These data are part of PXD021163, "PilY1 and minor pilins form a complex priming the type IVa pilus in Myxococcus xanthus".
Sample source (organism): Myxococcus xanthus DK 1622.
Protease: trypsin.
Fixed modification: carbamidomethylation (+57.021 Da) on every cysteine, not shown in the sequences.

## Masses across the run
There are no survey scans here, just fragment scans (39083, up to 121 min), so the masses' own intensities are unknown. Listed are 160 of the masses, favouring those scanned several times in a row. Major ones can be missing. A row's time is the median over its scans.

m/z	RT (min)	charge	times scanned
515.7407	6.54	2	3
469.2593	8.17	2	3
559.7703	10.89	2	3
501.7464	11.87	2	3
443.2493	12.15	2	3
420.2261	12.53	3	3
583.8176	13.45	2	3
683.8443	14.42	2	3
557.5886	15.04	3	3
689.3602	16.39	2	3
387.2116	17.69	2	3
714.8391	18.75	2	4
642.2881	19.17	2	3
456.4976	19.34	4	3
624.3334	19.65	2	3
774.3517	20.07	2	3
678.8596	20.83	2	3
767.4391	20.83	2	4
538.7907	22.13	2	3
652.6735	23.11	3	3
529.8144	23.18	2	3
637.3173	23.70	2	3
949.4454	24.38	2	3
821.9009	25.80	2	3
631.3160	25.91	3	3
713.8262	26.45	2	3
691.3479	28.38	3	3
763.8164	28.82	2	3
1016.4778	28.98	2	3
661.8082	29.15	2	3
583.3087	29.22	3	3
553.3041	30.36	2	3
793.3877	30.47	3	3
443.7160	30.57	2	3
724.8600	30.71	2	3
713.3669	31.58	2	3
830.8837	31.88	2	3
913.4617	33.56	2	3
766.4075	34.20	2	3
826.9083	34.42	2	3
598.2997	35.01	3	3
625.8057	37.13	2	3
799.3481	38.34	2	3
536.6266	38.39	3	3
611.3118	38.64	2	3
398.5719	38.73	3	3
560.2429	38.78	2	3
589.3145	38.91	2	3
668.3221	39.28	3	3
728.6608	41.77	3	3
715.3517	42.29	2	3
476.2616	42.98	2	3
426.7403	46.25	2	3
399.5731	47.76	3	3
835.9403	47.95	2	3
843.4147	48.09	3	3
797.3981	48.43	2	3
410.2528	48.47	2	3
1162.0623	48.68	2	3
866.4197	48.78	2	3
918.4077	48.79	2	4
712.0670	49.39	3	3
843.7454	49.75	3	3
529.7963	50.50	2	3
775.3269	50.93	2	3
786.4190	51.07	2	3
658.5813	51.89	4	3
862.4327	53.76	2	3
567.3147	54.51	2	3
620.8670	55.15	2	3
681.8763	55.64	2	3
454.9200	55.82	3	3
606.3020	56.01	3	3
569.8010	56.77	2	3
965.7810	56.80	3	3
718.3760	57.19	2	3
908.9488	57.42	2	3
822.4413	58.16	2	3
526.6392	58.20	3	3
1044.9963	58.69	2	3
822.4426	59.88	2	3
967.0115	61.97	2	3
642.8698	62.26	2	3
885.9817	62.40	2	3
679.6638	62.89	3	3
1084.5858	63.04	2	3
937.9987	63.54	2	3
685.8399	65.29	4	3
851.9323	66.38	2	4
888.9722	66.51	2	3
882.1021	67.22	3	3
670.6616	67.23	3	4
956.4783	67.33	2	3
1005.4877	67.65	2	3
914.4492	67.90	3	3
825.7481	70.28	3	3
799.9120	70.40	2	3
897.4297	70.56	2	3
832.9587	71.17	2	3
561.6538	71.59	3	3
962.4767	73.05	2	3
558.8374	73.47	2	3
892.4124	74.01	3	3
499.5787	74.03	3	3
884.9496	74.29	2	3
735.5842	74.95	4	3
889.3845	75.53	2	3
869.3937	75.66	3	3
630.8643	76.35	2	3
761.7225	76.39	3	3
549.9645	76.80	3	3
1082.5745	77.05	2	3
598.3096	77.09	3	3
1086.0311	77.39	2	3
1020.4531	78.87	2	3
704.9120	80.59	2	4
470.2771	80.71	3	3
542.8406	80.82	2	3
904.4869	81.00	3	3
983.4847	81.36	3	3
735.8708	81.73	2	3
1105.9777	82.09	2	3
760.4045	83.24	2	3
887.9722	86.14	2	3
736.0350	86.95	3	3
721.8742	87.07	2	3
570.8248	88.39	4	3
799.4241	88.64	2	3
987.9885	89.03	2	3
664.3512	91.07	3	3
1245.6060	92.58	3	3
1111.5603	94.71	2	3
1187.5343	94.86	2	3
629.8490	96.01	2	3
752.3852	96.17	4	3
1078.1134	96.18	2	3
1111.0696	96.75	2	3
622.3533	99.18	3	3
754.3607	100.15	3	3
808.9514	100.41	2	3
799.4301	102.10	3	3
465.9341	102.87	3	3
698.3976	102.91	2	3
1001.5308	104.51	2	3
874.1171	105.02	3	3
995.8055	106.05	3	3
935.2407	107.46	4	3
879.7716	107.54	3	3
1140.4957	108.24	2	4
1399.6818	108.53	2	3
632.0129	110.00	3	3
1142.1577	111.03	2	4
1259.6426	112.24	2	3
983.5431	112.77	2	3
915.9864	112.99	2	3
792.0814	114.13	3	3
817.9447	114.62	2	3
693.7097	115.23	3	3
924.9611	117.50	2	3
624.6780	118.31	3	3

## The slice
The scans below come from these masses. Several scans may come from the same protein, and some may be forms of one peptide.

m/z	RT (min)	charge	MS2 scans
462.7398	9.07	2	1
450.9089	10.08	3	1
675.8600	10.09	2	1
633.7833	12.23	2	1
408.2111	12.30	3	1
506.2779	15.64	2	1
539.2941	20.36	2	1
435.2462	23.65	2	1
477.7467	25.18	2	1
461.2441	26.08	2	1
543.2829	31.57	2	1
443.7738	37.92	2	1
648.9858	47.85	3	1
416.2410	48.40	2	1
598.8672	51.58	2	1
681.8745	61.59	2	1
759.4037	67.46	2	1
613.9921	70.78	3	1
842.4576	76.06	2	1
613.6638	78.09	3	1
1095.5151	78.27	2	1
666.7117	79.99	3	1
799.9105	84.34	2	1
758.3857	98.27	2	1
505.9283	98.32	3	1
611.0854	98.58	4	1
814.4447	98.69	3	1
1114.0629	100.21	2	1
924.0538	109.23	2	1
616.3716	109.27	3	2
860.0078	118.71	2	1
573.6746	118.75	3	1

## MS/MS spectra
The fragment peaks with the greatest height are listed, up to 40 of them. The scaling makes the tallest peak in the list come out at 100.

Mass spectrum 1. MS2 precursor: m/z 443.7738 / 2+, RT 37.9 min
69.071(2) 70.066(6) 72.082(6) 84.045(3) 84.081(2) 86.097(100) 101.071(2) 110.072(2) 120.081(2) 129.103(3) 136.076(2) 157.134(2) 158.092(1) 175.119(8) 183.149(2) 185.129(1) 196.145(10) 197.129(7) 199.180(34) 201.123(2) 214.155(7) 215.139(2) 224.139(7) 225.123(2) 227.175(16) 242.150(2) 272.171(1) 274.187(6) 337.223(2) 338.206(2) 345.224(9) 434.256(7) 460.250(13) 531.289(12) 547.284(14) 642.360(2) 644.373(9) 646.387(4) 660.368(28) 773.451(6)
Best candidate: ILLSGEVR [confident]
From: Adventurous gliding motility protein AgmK (agmK, Q1D2V1)
Interpreted peaks:
m/z 175.12: y1
m/z 274.19: y2
m/z 460.25: y4
m/z 547.28: y5
m/z 660.37: y6
m/z 773.45: y7
m/z 227.18: b2
m/z 158.09: y1-NH3
m/z 642.36: y6-H2O
m/z 199.18: a2
m/z 201.12: LS internal
m/z 72.08: imm. V
m/z 84.05: imm. E-H2O
m/z 86.10: imm. L/I

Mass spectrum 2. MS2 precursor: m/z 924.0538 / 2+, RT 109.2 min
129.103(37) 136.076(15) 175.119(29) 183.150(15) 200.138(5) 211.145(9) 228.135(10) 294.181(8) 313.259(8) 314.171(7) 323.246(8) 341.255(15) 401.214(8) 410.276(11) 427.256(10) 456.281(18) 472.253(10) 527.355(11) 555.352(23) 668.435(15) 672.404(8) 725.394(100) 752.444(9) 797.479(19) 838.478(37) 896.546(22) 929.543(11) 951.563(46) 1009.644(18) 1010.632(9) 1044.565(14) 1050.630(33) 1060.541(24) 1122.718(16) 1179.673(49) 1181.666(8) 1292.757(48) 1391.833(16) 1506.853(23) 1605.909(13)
Best candidate: KLVDVLEVLLPGVAPER [confident]
From: Adventurous gliding motility protein AgmK (agmK, Q1D2V1)
Interpreted peaks:
m/z 175.12: y1
m/z 401.21: y3
m/z 472.25: y4
m/z 725.39: y7
m/z 838.48: y8
m/z 951.56: y9
m/z 1050.63: y10
m/z 1179.67: y11
m/z 1292.76: y12
m/z 1391.83: y13
m/z 1506.85: y14
m/z 1605.91: y15
m/z 341.26: b3
m/z 456.28: b4
m/z 555.35: b5
m/z 668.44: b6
m/z 797.48: b7
m/z 896.55: b8
m/z 1122.72: b10
m/z 323.25: b3-H2O
m/z 313.26: a3
m/z 527.36: a5
m/z 183.15: LP-CO internal
m/z 211.15: LP internal
m/z 228.14: GVA internal
m/z 314.17: VDV internal
m/z 427.26: LVDV internal

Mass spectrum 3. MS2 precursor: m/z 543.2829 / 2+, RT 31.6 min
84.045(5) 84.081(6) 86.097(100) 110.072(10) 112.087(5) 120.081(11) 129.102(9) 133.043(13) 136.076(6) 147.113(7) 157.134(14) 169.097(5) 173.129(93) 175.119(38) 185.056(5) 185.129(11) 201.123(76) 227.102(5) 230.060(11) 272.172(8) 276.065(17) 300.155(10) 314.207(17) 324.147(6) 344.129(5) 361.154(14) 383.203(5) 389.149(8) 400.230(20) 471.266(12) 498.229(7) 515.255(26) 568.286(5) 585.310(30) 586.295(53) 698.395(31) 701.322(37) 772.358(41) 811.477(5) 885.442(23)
Best candidate: SLLADAPQDR [confident]
From: Adventurous gliding motility protein AgmK (agmK, Q1D2V1)
Interpreted peaks:
m/z 175.12: y1
m/z 515.26: y4
m/z 586.30: y5
m/z 701.32: y6
m/z 772.36: y7
m/z 885.44: y8
m/z 201.12: b2
m/z 314.21: b3
m/z 498.23: y4-NH3
m/z 568.29: y5-H2O
m/z 173.13: a2
m/z 157.13: LA-CO internal
m/z 169.10: AP internal
m/z 185.13: LA internal
m/z 300.16: LAD internal
m/z 84.05: imm. Q-NH3
m/z 86.10: imm. L/I
m/z 112.09: imm. R-NH3

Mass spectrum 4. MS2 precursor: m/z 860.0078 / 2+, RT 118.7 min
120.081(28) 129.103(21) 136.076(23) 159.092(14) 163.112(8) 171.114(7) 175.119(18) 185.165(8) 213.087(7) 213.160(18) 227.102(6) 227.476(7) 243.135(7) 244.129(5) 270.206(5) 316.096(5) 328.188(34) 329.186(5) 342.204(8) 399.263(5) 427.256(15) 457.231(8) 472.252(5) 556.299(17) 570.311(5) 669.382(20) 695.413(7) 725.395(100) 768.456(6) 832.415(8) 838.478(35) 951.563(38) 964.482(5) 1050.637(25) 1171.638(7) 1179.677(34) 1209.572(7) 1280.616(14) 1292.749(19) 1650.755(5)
Compared with scan 2, the neutral mass is about 128.09 Da lighter. The peaks in common include that scan's y1, y4, y7, y8, y9, y10, y11 and y12. Moved by the same mass: that scan's b3 to 213.16 (b2 here), b4 to 328.19 (b3 here), b5 to 427.26 (b4 here), b7 to 669.38 (b6 here), b8 to 768.46 (b7 here).
Best candidate: LVDVLEVLLPGVAPER [confident]
From: Adventurous gliding motility protein AgmK (agmK, Q1D2V1)
Interpreted peaks:
m/z 175.12: y1
m/z 472.25: y4
m/z 725.40: y7
m/z 838.48: y8
m/z 951.56: y9
m/z 1050.64: y10
m/z 1179.68: y11
m/z 1292.75: y12
m/z 213.16: b2
m/z 328.19: b3
m/z 427.26: b4
m/z 669.38: b6
m/z 768.46: b7
m/z 185.17: a2
m/z 399.26: a4
m/z 171.11: VA internal
m/z 227.10: PE internal
m/z 243.14: LE internal
m/z 342.20: VLE internal
m/z 457.23: DVLE internal

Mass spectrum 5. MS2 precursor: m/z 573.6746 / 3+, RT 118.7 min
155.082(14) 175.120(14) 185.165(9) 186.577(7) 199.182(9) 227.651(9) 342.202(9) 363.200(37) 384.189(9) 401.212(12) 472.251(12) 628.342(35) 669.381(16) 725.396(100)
The same neutral mass as scan 4, at another charge and at about the same time. The peaks in common include scan 4's b6, y1, y4 and y7.
Best candidate: LVDVLEVLLPGVAPER [probable]
From: Adventurous gliding motility protein AgmK (agmK, Q1D2V1)
Interpreted peaks:
m/z 175.12: y1
m/z 401.21: y3
m/z 472.25: y4
m/z 628.34: y6
m/z 725.40: y7
m/z 363.20: y7(2+)
m/z 669.38: b6
m/z 384.19: y3-NH3
m/z 185.17: a2
m/z 155.08: PG internal
m/z 342.20: VLE internal

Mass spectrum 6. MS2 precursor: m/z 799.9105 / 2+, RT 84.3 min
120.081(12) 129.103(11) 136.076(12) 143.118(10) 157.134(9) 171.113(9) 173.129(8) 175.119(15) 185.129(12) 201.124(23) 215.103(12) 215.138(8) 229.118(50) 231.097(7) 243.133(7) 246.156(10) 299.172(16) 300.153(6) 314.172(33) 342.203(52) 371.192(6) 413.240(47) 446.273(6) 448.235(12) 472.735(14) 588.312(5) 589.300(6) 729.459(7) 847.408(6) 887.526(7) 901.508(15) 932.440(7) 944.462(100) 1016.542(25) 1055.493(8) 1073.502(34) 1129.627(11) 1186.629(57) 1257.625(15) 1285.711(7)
Best candidate: DLLAIEPGNLDCLR [probable]
From: Adventurous gliding motility protein AgmK (agmK, Q1D2V1)
Interpreted peaks:
m/z 175.12: y1
m/z 448.24: y3
m/z 847.41: y7
m/z 944.46: y8
m/z 472.74: y8(2+)
m/z 1073.50: y9
m/z 1257.63: y11
m/z 229.12: b2
m/z 342.20: b3
m/z 413.24: b4
m/z 1055.49: y9-H2O
m/z 201.12: a2
m/z 157.13: LA-CO internal
m/z 185.13: LA internal
m/z 215.14: IE-CO internal
m/z 243.13: IE internal
m/z 314.17: AIE internal

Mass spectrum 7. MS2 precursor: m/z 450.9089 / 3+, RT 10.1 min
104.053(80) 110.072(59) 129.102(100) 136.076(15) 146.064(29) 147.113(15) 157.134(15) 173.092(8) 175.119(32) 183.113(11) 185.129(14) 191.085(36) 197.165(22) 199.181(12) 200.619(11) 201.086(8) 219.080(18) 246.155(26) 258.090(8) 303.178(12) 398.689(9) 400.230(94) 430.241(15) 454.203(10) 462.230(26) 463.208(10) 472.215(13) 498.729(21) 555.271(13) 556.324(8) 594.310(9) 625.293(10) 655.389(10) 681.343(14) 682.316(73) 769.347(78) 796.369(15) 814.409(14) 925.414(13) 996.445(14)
Best candidate: KILAEDSGHPGAR [confident]
From: Adventurous gliding motility protein AgmK (agmK, Q1D2V1)
Interpreted peaks:
m/z 175.12: y1
m/z 246.16: y2
m/z 303.18: y3
m/z 400.23: y4
m/z 200.62: y4(2+)
m/z 594.31: y6
m/z 681.34: y7
m/z 796.37: y8
m/z 398.69: y8(2+)
m/z 925.41: y9
m/z 463.21: y9(2+)
m/z 996.45: y10
m/z 498.73: y10(2+)
m/z 555.27: y11(2+)
m/z 454.20: y9-H2O(2+)
m/z 110.07: imm. H

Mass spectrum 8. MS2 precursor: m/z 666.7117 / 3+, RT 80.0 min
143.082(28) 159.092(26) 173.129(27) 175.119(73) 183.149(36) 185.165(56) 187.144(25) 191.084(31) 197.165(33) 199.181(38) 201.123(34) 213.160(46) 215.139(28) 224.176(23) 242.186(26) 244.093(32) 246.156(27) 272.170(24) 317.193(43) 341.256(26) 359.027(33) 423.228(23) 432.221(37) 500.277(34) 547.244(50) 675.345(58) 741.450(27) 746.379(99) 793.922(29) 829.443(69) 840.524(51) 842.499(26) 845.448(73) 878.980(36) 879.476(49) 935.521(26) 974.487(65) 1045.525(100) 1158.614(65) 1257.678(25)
Best candidate: KLVATLDVLAEVAKDDAAR [confident]
From: Adventurous gliding motility protein AgmK (agmK, Q1D2V1)
Interpreted peaks:
m/z 175.12: y1
m/z 246.16: y2
m/z 317.19: y3
m/z 432.22: y4
m/z 547.24: y5
m/z 675.35: y6
m/z 746.38: y7
m/z 845.45: y8
m/z 423.23: y8(2+)
m/z 974.49: y9
m/z 1045.53: y10
m/z 1158.61: y11
m/z 1257.68: y12
m/z 793.92: y15(2+)
m/z 829.44: y16(2+)
m/z 878.98: y17(2+)
m/z 935.52: y18(2+)
m/z 242.19: b2
m/z 341.26: b3
m/z 741.45: b7
m/z 840.52: b8
m/z 224.18: b2-H2O
m/z 143.08: AA internal
m/z 185.17: LV-CO internal
m/z 187.14: TL-CO internal
m/z 213.16: LV internal
m/z 215.14: TL internal
m/z 879.48: y17(2+) isotope

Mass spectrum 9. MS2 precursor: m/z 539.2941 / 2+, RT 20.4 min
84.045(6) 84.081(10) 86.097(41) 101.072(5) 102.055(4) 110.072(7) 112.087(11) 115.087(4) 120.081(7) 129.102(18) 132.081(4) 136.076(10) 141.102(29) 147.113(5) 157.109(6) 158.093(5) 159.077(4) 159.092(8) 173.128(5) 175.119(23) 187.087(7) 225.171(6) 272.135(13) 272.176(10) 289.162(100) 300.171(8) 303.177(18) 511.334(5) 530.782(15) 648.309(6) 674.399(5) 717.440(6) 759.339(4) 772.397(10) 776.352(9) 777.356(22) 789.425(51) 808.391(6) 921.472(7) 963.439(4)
Best candidate: RLAGIYDNR [confident]
From: Adventurous gliding motility protein AgmK (agmK, Q1D2V1)
Interpreted peaks:
m/z 175.12: y1
m/z 289.16: y2
m/z 808.39: y7
m/z 921.47: y8
m/z 511.33: b5
m/z 674.40: b6
m/z 789.43: b7
m/z 157.11: y1-H2O
m/z 158.09: y1-NH3
m/z 272.14: y2-NH3
m/z 772.40: b7-NH3
m/z 530.78: p-NH3(2+)
m/z 86.10: imm. L/I
m/z 112.09: imm. R-NH3
m/z 136.08: imm. Y

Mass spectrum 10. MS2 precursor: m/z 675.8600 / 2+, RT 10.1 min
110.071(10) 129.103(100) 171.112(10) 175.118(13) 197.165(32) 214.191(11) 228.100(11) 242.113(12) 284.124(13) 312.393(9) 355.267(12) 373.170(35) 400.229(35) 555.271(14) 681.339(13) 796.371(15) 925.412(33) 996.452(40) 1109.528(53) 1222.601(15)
Same neutral mass as scan 7, at another charge and at about the same time. Recurring here: scan 7's y1, y4, y7, y8, y9, y10 and y11(2+).
Best candidate: KILAEDSGHPGAR [confident]
From: Adventurous gliding motility protein AgmK (agmK, Q1D2V1)
Interpreted peaks:
m/z 175.12: y1
m/z 400.23: y4
m/z 681.34: y7
m/z 796.37: y8
m/z 925.41: y9
m/z 996.45: y10
m/z 1109.53: y11
m/z 555.27: y11(2+)
m/z 1222.60: y12
m/z 355.27: b3
m/z 214.19: a2
m/z 110.07: imm. H

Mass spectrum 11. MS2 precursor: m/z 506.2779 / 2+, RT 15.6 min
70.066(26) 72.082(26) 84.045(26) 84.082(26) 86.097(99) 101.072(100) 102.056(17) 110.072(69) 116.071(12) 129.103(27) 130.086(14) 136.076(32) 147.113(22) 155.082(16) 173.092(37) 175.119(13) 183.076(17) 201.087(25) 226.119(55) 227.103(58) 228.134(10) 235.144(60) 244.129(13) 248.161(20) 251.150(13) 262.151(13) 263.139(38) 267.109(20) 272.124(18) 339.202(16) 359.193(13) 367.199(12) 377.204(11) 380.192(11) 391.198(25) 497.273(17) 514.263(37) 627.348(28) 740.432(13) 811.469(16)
Best candidate: EAALLHETK [confident]
From: Adventurous gliding motility protein AgmK (agmK, Q1D2V1)
Interpreted peaks:
m/z 147.11: y1
m/z 248.16: y2
m/z 377.20: y3
m/z 514.26: y4
m/z 627.35: y5
m/z 740.43: y6
m/z 811.47: y7
m/z 201.09: b2
m/z 272.12: b3
m/z 129.10: y1-H2O
m/z 130.09: y1-NH3
m/z 359.19: y3-H2O
m/z 183.08: b2-H2O
m/z 367.20: b4-H2O
m/z 102.06: a1
m/z 173.09: a2
m/z 244.13: a3
m/z 497.27: p-H2O(2+)
m/z 251.15: LH internal
m/z 267.11: HE internal
m/z 380.19: LHE internal
m/z 84.05: imm. E-H2O
m/z 84.08: imm. K-NH3
m/z 86.10: imm. L/I
m/z 110.07: imm. H

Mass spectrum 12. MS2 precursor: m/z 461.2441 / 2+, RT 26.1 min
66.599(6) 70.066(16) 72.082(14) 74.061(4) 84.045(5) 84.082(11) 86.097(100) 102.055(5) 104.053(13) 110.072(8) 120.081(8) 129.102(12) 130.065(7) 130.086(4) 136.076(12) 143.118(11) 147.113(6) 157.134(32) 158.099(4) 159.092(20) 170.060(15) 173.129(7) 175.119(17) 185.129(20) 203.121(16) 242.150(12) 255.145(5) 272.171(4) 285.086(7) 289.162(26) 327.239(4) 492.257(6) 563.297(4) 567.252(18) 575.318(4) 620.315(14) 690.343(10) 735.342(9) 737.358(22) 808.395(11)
Compared with scan 9, the neutral mass is about 156.10 Da lighter. Shared peaks include scan 9's y1, y2 and y7.
Best candidate: LAGIYDNR [confident]
From: Adventurous gliding motility protein AgmK (agmK, Q1D2V1)
Interpreted peaks:
m/z 175.12: y1
m/z 289.16: y2
m/z 567.25: y4
m/z 737.36: y6
m/z 808.40: y7
m/z 185.13: b2
m/z 242.15: b3
m/z 157.13: a2
m/z 86.10: imm. L/I
m/z 136.08: imm. Y

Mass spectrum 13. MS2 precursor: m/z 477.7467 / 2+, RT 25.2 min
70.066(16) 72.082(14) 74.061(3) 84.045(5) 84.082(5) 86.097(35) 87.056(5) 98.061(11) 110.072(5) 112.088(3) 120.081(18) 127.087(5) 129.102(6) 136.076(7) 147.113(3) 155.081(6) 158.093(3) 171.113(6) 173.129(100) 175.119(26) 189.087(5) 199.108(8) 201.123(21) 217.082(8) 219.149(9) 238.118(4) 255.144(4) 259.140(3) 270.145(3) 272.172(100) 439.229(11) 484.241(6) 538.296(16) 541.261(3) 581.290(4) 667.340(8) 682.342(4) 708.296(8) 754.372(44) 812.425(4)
Best candidate: SLSEVYTR [confident]
From: Adventurous gliding motility protein AgmK (agmK, Q1D2V1)
Interpreted peaks:
m/z 175.12: y1
m/z 439.23: y3
m/z 538.30: y4
m/z 667.34: y5
m/z 754.37: y6
m/z 201.12: b2
m/z 158.09: y1-NH3
m/z 259.14: y2-NH3
m/z 270.15: b3-H2O
m/z 173.13: a2
m/z 189.09: SE-CO internal
m/z 217.08: SE internal
m/z 72.08: imm. V
m/z 74.06: imm. T
m/z 84.05: imm. E-H2O
m/z 86.10: imm. L/I
m/z 112.09: imm. R-NH3
m/z 136.08: imm. Y

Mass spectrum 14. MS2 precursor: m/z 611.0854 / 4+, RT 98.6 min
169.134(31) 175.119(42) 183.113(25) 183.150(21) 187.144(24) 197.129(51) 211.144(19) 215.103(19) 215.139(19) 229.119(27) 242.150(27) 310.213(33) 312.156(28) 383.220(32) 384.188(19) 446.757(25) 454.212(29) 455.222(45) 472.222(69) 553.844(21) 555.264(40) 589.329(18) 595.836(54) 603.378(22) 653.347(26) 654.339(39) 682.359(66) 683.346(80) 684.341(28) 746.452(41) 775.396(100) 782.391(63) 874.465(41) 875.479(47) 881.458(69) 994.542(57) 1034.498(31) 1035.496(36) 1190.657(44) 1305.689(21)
Best candidate: AAVPASGAALDVLDPVLVQVGDHAR [probable]
From: Adventurous gliding motility protein AgmK (agmK, Q1D2V1)
Interpreted peaks:
m/z 175.12: y1
m/z 383.22: y3
m/z 555.26: y5
m/z 654.34: y6
m/z 782.39: y7
m/z 881.46: y8
m/z 994.54: y9
m/z 1190.66: y11
m/z 595.84: y11(2+)
m/z 1305.69: y12
m/z 653.35: y12(2+)
m/z 242.15: b3
m/z 310.21: PVL internal
m/z 312.16: DPV internal
m/z 384.19: PASGA internal
m/z 455.22: PASGAA internal

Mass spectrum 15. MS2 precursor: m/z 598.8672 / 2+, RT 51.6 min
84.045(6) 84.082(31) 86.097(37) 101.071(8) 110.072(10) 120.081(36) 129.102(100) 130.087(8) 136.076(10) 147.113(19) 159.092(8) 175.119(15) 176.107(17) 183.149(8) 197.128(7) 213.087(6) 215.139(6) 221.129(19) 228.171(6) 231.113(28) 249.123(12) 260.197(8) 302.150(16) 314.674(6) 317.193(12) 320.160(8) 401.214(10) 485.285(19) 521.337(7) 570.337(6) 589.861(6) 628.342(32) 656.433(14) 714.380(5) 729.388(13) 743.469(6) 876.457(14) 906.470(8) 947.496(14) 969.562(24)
Best candidate: KVPEGLLALEK [probable]
From: Adventurous gliding motility protein AgmK (agmK, Q1D2V1)
Interpreted peaks:
m/z 147.11: y1
m/z 743.47: y7
m/z 969.56: y9
m/z 485.29: y9(2+)
m/z 228.17: b2
m/z 129.10: y1-H2O
m/z 130.09: y1-NH3
m/z 589.86: p-H2O(2+)
m/z 84.05: imm. E-H2O
m/z 84.08: imm. K-NH3
m/z 86.10: imm. L/I

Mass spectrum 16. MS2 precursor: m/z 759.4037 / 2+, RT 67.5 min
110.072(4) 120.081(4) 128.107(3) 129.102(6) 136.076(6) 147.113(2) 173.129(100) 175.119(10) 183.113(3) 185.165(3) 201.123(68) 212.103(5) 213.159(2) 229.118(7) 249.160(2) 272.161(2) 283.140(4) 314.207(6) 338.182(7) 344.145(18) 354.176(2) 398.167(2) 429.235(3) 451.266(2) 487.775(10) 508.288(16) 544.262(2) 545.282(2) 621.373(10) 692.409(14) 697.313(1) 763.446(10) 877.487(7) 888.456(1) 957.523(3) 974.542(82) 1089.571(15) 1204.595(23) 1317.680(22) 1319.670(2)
Best candidate: TVLDDPNAALGLYR [confident]
From: Adventurous gliding motility protein AgmK (agmK, Q1D2V1)
Interpreted peaks:
m/z 175.12: y1
m/z 338.18: y2
m/z 451.27: y3
m/z 508.29: y4
m/z 621.37: y5
m/z 692.41: y6
m/z 763.45: y7
m/z 877.49: y8
m/z 974.54: y9
m/z 487.78: y9(2+)
m/z 1089.57: y10
m/z 1204.60: y11
m/z 1317.68: y12
m/z 201.12: b2
m/z 314.21: b3
m/z 429.24: b4
m/z 544.26: b5
m/z 957.52: y9-NH3
m/z 183.11: b2-H2O
m/z 173.13: a2
m/z 185.17: VL-CO internal
m/z 212.10: PN internal
m/z 213.16: VL internal
m/z 229.12: LD internal
m/z 283.14: PNA internal
m/z 344.15: LDD internal
m/z 354.18: PNAA internal
m/z 398.17: DPNA internal
m/z 136.08: imm. Y

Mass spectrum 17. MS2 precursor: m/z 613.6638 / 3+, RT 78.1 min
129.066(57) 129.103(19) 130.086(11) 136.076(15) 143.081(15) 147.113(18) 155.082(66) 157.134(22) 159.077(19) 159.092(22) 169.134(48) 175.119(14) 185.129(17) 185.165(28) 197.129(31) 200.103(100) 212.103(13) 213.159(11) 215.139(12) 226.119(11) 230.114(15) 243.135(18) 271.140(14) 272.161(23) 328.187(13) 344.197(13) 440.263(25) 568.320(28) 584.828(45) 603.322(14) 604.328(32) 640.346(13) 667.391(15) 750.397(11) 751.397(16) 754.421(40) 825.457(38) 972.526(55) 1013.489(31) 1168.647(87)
Best candidate: GAAASALEPVFASVGNHLK [confident]
From: Adventurous gliding motility protein AgmK (agmK, Q1D2V1)
Interpreted peaks:
m/z 147.11: y1
m/z 568.32: y5
m/z 667.39: y6
m/z 754.42: y7
m/z 825.46: y8
m/z 972.53: y9
m/z 1168.65: y11
m/z 584.83: y11(2+)
m/z 129.07: b2
m/z 200.10: b3
m/z 271.14: b4
m/z 129.10: y1-H2O
m/z 130.09: y1-NH3
m/z 640.35: y12-H2O(2+)
m/z 143.08: AA internal
m/z 157.13: AL-CO internal
m/z 159.08: AS internal
m/z 169.13: PV-CO internal
m/z 185.13: AL internal
m/z 197.13: PV internal
m/z 212.10: AAS-H2O internal
m/z 215.14: LE-CO internal
m/z 230.11: AAS internal
m/z 243.14: LE internal
m/z 272.16: SAL internal
m/z 344.20: PVF internal
Likely co-fragmented peptide: VLDFFYPPAR [z=2] - y1 175.12, b2 213.16, b3 328.19, y4 440.26, y5 603.32, y6 750.40

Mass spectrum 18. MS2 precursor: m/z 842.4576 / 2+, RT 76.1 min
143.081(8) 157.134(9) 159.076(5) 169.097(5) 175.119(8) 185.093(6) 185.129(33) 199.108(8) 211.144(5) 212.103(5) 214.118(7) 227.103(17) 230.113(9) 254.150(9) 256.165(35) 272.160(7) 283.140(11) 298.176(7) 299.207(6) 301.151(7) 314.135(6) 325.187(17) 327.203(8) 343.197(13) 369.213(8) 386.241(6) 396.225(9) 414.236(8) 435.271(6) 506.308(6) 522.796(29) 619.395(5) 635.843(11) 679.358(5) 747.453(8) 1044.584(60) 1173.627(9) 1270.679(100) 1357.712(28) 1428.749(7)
Best candidate: LAAASPEPAEQLAFLR [confident]
From: Adventurous gliding motility protein AgmK (agmK, Q1D2V1)
Interpreted peaks:
m/z 175.12: y1
m/z 435.27: y3
m/z 506.31: y4
m/z 619.40: y5
m/z 747.45: y6
m/z 1044.58: y9
m/z 522.80: y9(2+)
m/z 1173.63: y10
m/z 1270.68: y11
m/z 635.84: y11(2+)
m/z 1357.71: y12
m/z 679.36: y12(2+)
m/z 1428.75: y13
m/z 185.13: b2
m/z 256.17: b3
m/z 327.20: b4
m/z 414.24: b5
m/z 396.23: b5-H2O
m/z 157.13: a2
m/z 299.21: a4
m/z 386.24: a5
m/z 143.08: AA internal
m/z 159.08: AS internal
m/z 169.10: PA internal
m/z 185.09: SP internal
m/z 199.11: PE-CO internal
m/z 212.10: AAS-H2O internal
m/z 214.12: AAA internal
m/z 227.10: PE internal
m/z 230.11: AAS internal
m/z 301.15: AAAS internal
m/z 314.14: SPE internal

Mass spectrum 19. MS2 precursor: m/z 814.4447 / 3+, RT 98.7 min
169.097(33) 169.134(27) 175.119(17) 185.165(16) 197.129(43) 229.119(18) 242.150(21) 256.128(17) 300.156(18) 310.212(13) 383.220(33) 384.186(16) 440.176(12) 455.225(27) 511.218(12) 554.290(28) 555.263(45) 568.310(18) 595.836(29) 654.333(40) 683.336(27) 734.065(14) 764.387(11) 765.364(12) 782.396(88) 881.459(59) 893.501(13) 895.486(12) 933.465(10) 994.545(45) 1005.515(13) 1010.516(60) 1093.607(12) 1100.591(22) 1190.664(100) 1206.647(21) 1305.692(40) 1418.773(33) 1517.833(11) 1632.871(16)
The same neutral mass as scan 14, in a different charge state and at about the same time. Recurring here: that scan's y5, y6, y7, y8, y9, y11, y11(2+) and y12.
Best candidate: AAVPASGAALDVLDPVLVQVGDHAR [confident]
From: Adventurous gliding motility protein AgmK (agmK, Q1D2V1)
Interpreted peaks:
m/z 175.12: y1
m/z 555.26: y5
m/z 654.33: y6
m/z 782.40: y7
m/z 881.46: y8
m/z 994.55: y9
m/z 1093.61: y10
m/z 1190.66: y11
m/z 595.84: y11(2+)
m/z 1305.69: y12
m/z 1418.77: y13
m/z 1517.83: y14
m/z 1632.87: y15
m/z 1100.59: y22(2+)
m/z 734.07: y22(3+)
m/z 242.15: b3
m/z 554.29: b7
m/z 764.39: y7-H2O
m/z 765.36: y7-NH3
m/z 169.10: PA internal
m/z 169.13: VP-CO internal
m/z 197.13: VP internal
m/z 229.12: LD internal
m/z 256.13: PAS internal
m/z 300.16: ALD internal
m/z 310.21: PVL internal
m/z 384.19: PASGA internal
m/z 455.23: PASGAA internal

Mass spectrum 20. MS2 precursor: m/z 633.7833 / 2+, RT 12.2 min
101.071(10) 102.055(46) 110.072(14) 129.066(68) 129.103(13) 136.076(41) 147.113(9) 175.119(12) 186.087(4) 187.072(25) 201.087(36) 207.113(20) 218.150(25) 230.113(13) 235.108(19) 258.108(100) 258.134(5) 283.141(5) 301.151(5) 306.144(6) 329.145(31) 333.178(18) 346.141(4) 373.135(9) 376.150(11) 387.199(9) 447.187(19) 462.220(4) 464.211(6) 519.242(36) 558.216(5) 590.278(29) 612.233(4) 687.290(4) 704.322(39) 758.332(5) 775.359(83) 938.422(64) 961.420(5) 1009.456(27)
Best candidate: AGEAYANAGEDAK [confident]
From: Adventurous gliding motility protein AgmK (agmK, Q1D2V1)
Interpreted peaks:
m/z 147.11: y1
m/z 218.15: y2
m/z 333.18: y3
m/z 462.22: y4
m/z 519.24: y5
m/z 590.28: y6
m/z 704.32: y7
m/z 775.36: y8
m/z 938.42: y9
m/z 1009.46: y10
m/z 129.07: b2
m/z 258.11: b3
m/z 329.15: b4
m/z 129.10: y1-H2O
m/z 687.29: y7-NH3
m/z 758.33: y8-NH3
m/z 101.07: a2
m/z 230.11: a3
m/z 301.15: a4
m/z 186.09: AN internal
m/z 187.07: GE internal
m/z 201.09: EA internal
m/z 207.11: AY-CO internal
m/z 235.11: AY internal
m/z 306.14: AYA internal
m/z 373.14: AGED internal
m/z 102.06: imm. E
m/z 136.08: imm. Y

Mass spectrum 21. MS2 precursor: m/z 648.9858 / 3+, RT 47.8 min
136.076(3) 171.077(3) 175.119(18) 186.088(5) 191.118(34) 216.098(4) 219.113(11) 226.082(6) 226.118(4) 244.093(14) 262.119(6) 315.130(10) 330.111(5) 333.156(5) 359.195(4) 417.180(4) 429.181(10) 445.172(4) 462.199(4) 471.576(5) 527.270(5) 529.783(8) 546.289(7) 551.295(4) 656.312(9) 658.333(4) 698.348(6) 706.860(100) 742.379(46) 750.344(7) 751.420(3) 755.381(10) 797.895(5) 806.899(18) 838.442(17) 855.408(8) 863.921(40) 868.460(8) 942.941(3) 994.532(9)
Best candidate: AFNEAPQEAAVRDELER [confident]
From: Adventurous gliding motility protein AgmK (agmK, Q1D2V1)
Interpreted peaks:
m/z 175.12: y1
m/z 546.29: y4
m/z 529.78: y9(2+)
m/z 658.33: y11(2+)
m/z 706.86: y12(2+)
m/z 742.38: y13(2+)
m/z 806.90: y14(2+)
m/z 863.92: y15(2+)
m/z 219.11: b2
m/z 333.16: b3
m/z 462.20: b4
m/z 698.35: y12-NH3(2+)
m/z 797.90: y14-H2O(2+)
m/z 855.41: y15-NH3(2+)
m/z 445.17: b4-NH3
m/z 191.12: a2
m/z 216.10: NE-CO internal
m/z 226.08: NE-H2O internal
m/z 226.12: PQ internal
m/z 244.09: NE internal
m/z 262.12: FN internal
m/z 315.13: NEA internal

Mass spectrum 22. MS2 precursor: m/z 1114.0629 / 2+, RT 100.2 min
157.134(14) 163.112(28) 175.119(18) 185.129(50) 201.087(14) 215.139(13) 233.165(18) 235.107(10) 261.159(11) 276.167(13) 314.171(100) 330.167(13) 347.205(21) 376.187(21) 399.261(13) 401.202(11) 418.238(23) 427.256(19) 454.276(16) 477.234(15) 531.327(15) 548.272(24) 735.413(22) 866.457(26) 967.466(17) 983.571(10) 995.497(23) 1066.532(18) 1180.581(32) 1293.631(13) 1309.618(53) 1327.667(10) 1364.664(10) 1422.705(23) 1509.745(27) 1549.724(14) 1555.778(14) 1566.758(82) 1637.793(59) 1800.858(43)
Best candidate: IAEIYAGSLENAEMGFLAATR [confident]
From: Adventurous gliding motility protein AgmK (agmK, Q1D2V1)
Interpreted peaks:
m/z 175.12: y1
m/z 276.17: y2
m/z 347.21: y3
m/z 418.24: y4
m/z 531.33: y5
m/z 735.41: y7
m/z 866.46: y8
m/z 995.50: y9
m/z 1066.53: y10
m/z 1180.58: y11
m/z 1309.62: y12
m/z 1422.71: y13
m/z 1509.75: y14
m/z 1566.76: y15
m/z 1637.79: y16
m/z 1800.86: y17
m/z 185.13: b2
m/z 314.17: b3
m/z 427.26: b4
m/z 1549.72: b15
m/z 157.13: a2
m/z 399.26: a4
m/z 201.09: AE internal
m/z 235.11: YA internal
m/z 330.17: SLE internal
m/z 477.23: AEIY internal
Likely co-fragmented peptide: IFDFGPAGSDHEGPNMILDDGGDATLLMHLGK [z=3] - b2 261.16, b3 376.19, y4 454.28, y9 983.57, y13 1327.67, y15 1555.78

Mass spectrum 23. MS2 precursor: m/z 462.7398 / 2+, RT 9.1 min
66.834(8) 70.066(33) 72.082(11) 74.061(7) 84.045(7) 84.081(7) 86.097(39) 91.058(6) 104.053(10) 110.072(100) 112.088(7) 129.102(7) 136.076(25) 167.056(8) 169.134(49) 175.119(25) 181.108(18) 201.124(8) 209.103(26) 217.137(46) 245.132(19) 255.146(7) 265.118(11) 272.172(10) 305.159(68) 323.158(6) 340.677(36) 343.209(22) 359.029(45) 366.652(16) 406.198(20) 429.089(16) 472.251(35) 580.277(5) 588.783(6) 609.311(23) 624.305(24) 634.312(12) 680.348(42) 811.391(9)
Best candidate: LMAHEAPR [confident]
From: Adventurous gliding motility protein AgmK (agmK, Q1D2V1)
Interpreted peaks:
m/z 175.12: y1
m/z 272.17: y2
m/z 343.21: y3
m/z 472.25: y4
m/z 609.31: y5
m/z 305.16: y5(2+)
m/z 680.35: y6
m/z 340.68: y6(2+)
m/z 811.39: y7
m/z 406.20: y7(2+)
m/z 245.13: b2
m/z 255.15: y2-NH3
m/z 217.14: a2
m/z 181.11: AH-CO internal
m/z 209.10: AH internal
m/z 70.07: imm. P
m/z 84.05: imm. E-H2O
m/z 86.10: imm. L/I
m/z 104.05: imm. M
m/z 110.07: imm. H
m/z 112.09: imm. R-NH3

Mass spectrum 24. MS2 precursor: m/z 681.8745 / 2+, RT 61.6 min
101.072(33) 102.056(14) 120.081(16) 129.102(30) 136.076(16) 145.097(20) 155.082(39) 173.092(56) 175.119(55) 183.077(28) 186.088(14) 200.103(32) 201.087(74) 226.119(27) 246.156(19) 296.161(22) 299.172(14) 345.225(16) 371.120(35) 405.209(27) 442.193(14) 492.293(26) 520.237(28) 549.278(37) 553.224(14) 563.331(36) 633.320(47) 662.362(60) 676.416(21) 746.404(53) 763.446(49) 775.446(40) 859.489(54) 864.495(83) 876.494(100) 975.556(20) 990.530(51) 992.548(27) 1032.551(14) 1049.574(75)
Best candidate: EALGQTSLAFVAR [confident]
From: Adventurous gliding motility protein AgmK (agmK, Q1D2V1)
Interpreted peaks:
m/z 175.12: y1
m/z 246.16: y2
m/z 345.23: y3
m/z 492.29: y4
m/z 563.33: y5
m/z 676.42: y6
m/z 763.45: y7
m/z 864.50: y8
m/z 992.55: y9
m/z 1049.57: y10
m/z 201.09: b2
m/z 1032.55: y10-NH3
m/z 183.08: b2-H2O
m/z 296.16: b3-H2O
m/z 102.06: a1
m/z 173.09: a2
m/z 186.09: GQ internal
m/z 299.17: LGQ internal
m/z 101.07: imm. Q
m/z 120.08: imm. F
Likely co-fragmented peptide: ATAQMLLLDTER [z=2] - y3 405.21, y4 520.24, y5 633.32, y6 746.40, y7 859.49, y8 990.53

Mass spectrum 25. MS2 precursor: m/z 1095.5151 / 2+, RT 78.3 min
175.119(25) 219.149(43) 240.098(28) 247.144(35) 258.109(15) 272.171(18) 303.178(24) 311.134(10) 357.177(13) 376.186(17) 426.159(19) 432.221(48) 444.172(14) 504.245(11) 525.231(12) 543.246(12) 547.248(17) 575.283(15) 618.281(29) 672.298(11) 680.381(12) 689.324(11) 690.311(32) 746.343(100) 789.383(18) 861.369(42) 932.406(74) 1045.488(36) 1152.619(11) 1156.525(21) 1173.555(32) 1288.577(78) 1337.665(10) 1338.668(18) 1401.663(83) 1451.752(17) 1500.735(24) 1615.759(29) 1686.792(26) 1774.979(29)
Best candidate: FVEQADVLDQLADGAADEGAR [confident]
From: Adventurous gliding motility protein AgmK (agmK, Q1D2V1)
Interpreted peaks:
m/z 175.12: y1
m/z 303.18: y3
m/z 432.22: y4
m/z 547.25: y5
m/z 618.28: y6
m/z 689.32: y7
m/z 746.34: y8
m/z 861.37: y9
m/z 932.41: y10
m/z 1045.49: y11
m/z 1173.56: y12
m/z 1288.58: y13
m/z 1401.66: y14
m/z 1500.74: y15
m/z 1615.76: y16
m/z 1686.79: y17
m/z 247.14: b2
m/z 376.19: b3
m/z 504.25: b4
m/z 575.28: b5
m/z 690.31: b6
m/z 789.38: b7
m/z 1156.53: y12-NH3
m/z 672.30: b6-H2O
m/z 219.15: a2
m/z 240.10: EQ-H2O internal
m/z 258.11: EQ internal
m/z 357.18: VEQ internal
m/z 444.17: EQAD internal

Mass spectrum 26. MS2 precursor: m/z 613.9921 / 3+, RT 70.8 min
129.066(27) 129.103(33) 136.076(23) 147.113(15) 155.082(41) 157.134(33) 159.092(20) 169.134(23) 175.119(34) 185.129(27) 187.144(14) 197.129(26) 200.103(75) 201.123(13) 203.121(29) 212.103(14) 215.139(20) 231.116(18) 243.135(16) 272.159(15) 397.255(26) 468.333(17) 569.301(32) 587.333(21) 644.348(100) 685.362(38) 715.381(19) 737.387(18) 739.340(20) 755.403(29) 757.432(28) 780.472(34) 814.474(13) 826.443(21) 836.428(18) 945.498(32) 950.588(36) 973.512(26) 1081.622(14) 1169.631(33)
Compared with scan 17, this peptide measures about 0.98 Da heavier. The peaks in common include scan 17's b2, b3 and y1. Shifted by that mass: that scan's y5 to 569.30, y7 to 755.40, y8 to 826.44, y9 to 973.51, y11 to 1169.63.
Best candidate: GAAASALEPVFASVGN[+0.9840]HLK [probable]
From: Adventurous gliding motility protein AgmK (agmK, Q1D2V1)
Interpreted peaks:
m/z 147.11: y1
m/z 397.26: y3
m/z 569.30: y5
m/z 755.40: y7
m/z 826.44: y8
m/z 973.51: y9
m/z 1169.63: y11
m/z 129.07: b2
m/z 200.10: b3
m/z 129.10: y1-H2O
m/z 272.16: SAL internal

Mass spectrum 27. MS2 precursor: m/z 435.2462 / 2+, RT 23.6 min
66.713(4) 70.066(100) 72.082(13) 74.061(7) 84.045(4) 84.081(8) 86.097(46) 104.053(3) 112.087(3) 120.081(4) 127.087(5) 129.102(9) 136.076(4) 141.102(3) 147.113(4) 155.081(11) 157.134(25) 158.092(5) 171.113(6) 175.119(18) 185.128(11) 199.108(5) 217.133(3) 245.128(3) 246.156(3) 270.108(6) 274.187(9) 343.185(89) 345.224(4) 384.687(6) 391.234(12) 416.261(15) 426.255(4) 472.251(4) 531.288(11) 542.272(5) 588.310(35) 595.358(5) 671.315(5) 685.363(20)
Best candidate: LAPGDAGLR [confident]
From: Adventurous gliding motility protein AgmK (agmK, Q1D2V1)
Interpreted peaks:
m/z 175.12: y1
m/z 345.22: y3
m/z 416.26: y4
m/z 531.29: y5
m/z 588.31: y6
m/z 685.36: y7
m/z 343.19: y7(2+)
m/z 185.13: b2
m/z 158.09: y1-NH3
m/z 157.13: a2
m/z 127.09: PG-CO internal
m/z 155.08: PG internal
m/z 171.11: GL internal
m/z 270.11: PGD internal
m/z 70.07: imm. P
m/z 86.10: imm. L/I
m/z 112.09: imm. R-NH3

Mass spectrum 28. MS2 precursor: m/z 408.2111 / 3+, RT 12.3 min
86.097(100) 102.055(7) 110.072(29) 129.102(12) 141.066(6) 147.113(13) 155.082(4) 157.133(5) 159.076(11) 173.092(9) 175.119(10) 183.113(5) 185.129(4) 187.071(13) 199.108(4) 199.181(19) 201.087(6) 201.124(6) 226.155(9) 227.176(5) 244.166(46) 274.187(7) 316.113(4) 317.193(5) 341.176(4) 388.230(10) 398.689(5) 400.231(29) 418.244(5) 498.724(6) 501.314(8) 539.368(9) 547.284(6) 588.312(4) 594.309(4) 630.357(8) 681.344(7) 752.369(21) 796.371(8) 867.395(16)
Against scan 7, this peptide measures about 128.09 Da lighter. Shared peaks include that scan's y1, y4, y6, y7, y8, y8(2+) and y10(2+).
Best candidate: ILAEDSGHPGAR [confident]
From: Adventurous gliding motility protein AgmK (agmK, Q1D2V1)
Interpreted peaks:
m/z 175.12: y1
m/z 400.23: y4
m/z 594.31: y6
m/z 681.34: y7
m/z 341.18: y7(2+)
m/z 796.37: y8
m/z 398.69: y8(2+)
m/z 498.72: y10(2+)
m/z 227.18: b2
m/z 199.18: a2
m/z 155.08: PG internal
m/z 157.13: LA-CO internal
m/z 173.09: AE-CO internal
m/z 185.13: LA internal
m/z 201.09: AE internal
m/z 316.11: AED internal
m/z 86.10: imm. L/I
m/z 102.06: imm. E
m/z 110.07: imm. H

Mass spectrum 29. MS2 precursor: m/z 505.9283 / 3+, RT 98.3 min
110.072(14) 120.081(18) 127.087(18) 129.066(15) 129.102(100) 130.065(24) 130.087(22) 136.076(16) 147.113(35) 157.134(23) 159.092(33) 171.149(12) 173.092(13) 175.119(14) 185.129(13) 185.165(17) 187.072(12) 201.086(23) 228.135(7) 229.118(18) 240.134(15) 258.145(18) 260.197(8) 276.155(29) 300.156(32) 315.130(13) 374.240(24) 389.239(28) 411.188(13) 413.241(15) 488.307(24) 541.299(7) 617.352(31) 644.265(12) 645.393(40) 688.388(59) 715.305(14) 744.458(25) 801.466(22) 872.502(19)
Best candidate: AGEEWAALAEVLEK [confident]
From: Adventurous gliding motility protein AgmK (agmK, Q1D2V1)
Interpreted peaks:
m/z 147.11: y1
m/z 276.16: y2
m/z 389.24: y3
m/z 488.31: y4
m/z 617.35: y5
m/z 688.39: y6
m/z 801.47: y7
m/z 872.50: y8
m/z 129.07: b2
m/z 644.27: b6
m/z 715.31: b7
m/z 129.10: y1-H2O
m/z 130.09: y1-NH3
m/z 258.15: y2-H2O
m/z 157.13: AL-CO internal
m/z 173.09: AE-CO internal
m/z 185.13: AL internal
m/z 187.07: GE internal
m/z 201.09: AE internal
m/z 229.12: EV internal
m/z 300.16: AEV internal
m/z 413.24: LAEV internal
m/z 159.09: imm. W
Likely co-fragmented peptide: QADLLMVVGTINLK [z=3] - y2 260.20, b3 315.13, y3 374.24, b5 541.30, y6 645.39, y7 744.46

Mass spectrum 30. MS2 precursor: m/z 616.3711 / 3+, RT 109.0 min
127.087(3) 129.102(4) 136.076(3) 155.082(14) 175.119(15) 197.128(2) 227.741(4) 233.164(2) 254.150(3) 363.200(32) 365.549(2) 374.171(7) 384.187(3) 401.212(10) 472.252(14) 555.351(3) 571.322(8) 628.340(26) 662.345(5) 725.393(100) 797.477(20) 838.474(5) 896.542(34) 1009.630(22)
The same neutral mass as scan 2, at another charge and at about the same time. Shared peaks include scan 2's b5, b7, b8, y1, y3, y4, y7 and y8.
Best candidate: KLVDVLEVLLPGVAPER [confident]
From: Adventurous gliding motility protein AgmK (agmK, Q1D2V1)
Interpreted peaks:
m/z 175.12: y1
m/z 401.21: y3
m/z 472.25: y4
m/z 571.32: y5
m/z 628.34: y6
m/z 725.39: y7
m/z 363.20: y7(2+)
m/z 838.47: y8
m/z 555.35: b5
m/z 797.48: b7
m/z 896.54: b8
m/z 1009.63: b9
m/z 384.19: y3-NH3
m/z 127.09: PG-CO internal
m/z 155.08: PG internal
m/z 254.15: PGV internal

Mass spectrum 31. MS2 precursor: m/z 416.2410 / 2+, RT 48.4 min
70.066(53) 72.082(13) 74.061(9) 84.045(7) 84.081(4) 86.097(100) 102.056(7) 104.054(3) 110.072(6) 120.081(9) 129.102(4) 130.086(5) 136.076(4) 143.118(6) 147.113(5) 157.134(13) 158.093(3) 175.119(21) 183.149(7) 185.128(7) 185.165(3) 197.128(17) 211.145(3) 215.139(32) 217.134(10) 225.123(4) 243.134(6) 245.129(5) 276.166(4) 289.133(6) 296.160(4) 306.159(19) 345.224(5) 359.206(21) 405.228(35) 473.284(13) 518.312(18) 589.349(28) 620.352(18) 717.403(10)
Best candidate: ELALVMR [confident]
From: Adventurous gliding motility protein AgmK (agmK, Q1D2V1)
Interpreted peaks:
m/z 175.12: y1
m/z 306.16: y2
m/z 405.23: y3
m/z 518.31: y4
m/z 589.35: y5
m/z 243.13: b2
m/z 158.09: y1-NH3
m/z 289.13: y2-NH3
m/z 225.12: b2-H2O
m/z 296.16: b3-H2O
m/z 102.06: a1
m/z 215.14: a2
m/z 157.13: LA-CO internal
m/z 185.13: LA internal
m/z 72.08: imm. V
m/z 84.05: imm. E-H2O
m/z 86.10: imm. L/I
m/z 104.05: imm. M

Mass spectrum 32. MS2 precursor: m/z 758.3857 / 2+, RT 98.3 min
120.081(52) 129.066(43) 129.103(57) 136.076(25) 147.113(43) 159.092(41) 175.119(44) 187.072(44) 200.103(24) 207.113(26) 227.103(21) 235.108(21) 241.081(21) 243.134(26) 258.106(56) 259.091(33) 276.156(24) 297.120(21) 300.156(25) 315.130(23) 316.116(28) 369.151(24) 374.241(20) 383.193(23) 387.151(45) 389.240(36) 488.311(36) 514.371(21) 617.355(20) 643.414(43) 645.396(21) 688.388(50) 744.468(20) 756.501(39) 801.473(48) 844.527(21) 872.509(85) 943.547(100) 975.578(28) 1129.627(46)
The same neutral mass as scan 29, in a different charge state and at about the same time. The peaks in common include scan 29's y1, y2, y3, y4, y5, y6, y7 and y8.
Best candidate: AGEEWAALAEVLEK [confident]
From: Adventurous gliding motility protein AgmK (agmK, Q1D2V1)
Interpreted peaks:
m/z 147.11: y1
m/z 276.16: y2
m/z 389.24: y3
m/z 488.31: y4
m/z 617.36: y5
m/z 688.39: y6
m/z 801.47: y7
m/z 872.51: y8
m/z 943.55: y9
m/z 1129.63: y10
m/z 129.07: b2
m/z 258.11: b3
m/z 387.15: b4
m/z 129.10: y1-H2O
m/z 187.07: GE internal
m/z 241.08: EE-H2O internal
m/z 243.13: LE internal
m/z 259.09: EE internal
m/z 300.16: AEV internal
m/z 316.12: GEE internal
m/z 159.09: imm. W

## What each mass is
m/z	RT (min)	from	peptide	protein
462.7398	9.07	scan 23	LMAHEAPR	agmK
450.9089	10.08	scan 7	KILAEDSGHPGAR	agmK
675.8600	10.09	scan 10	KILAEDSGHPGAR	agmK
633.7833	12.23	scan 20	AGEAYANAGEDAK	agmK
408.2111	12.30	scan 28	ILAEDSGHPGAR	agmK
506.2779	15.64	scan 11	EAALLHETK	agmK
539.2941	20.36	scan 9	RLAGIYDNR	agmK
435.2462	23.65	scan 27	LAPGDAGLR	agmK
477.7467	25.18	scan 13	SLSEVYTR	agmK
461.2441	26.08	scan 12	LAGIYDNR	agmK
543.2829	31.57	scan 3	SLLADAPQDR	agmK
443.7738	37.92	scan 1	ILLSGEVR	agmK
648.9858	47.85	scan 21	AFNEAPQEAAVRDELER	agmK
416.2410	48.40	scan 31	ELALVMR	agmK
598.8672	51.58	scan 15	KVPEGLLALEK	agmK
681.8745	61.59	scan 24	EALGQTSLAFVAR	agmK
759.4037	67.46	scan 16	TVLDDPNAALGLYR	agmK
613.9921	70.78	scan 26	GAAASALEPVFASVGN[+0.9840]HLK	agmK
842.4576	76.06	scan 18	LAAASPEPAEQLAFLR	agmK
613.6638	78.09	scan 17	GAAASALEPVFASVGNHLK	agmK
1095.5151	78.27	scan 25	FVEQADVLDQLADGAADEGAR	agmK
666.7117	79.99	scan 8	KLVATLDVLAEVAKDDAAR	agmK
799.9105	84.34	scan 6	DLLAIEPGNLDCLR	agmK
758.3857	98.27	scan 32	AGEEWAALAEVLEK	agmK
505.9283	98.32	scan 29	AGEEWAALAEVLEK	agmK
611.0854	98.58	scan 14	AAVPASGAALDVLDPVLVQVGDHAR	agmK
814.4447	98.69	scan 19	AAVPASGAALDVLDPVLVQVGDHAR	agmK
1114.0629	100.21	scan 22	IAEIYAGSLENAEMGFLAATR	agmK
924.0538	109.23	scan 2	KLVDVLEVLLPGVAPER	agmK
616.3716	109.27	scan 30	KLVDVLEVLLPGVAPER	agmK
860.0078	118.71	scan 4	LVDVLEVLLPGVAPER	agmK
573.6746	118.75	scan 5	LVDVLEVLLPGVAPER	agmK

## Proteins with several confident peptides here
- Scans 1, 2, 3, 4, 5, 6, 7, 8, 9, 10, 11, 12, 13, 14, 15, 16, 17, 18, 19, 20, 21, 22, 23, 24, 25, 26, 27, 28, 29, 30, 31 and 32: 26 peptides of Adventurous gliding motility protein AgmK (agmK, Q1D2V1). These scans cover residues 786-804, 835-843, 903-916, 924-962, 1033-1059, 1068-1092, 1110-1117, 1208-1217, 1235-1242, 1260-1272, 1285-1295, 1303-1323, 1367-1374, 1393-1409, 1422-1434, 1437-1453, 1487-1495, 1535-1541, 1682-1700 and 1725-1745 of its 3822 residues.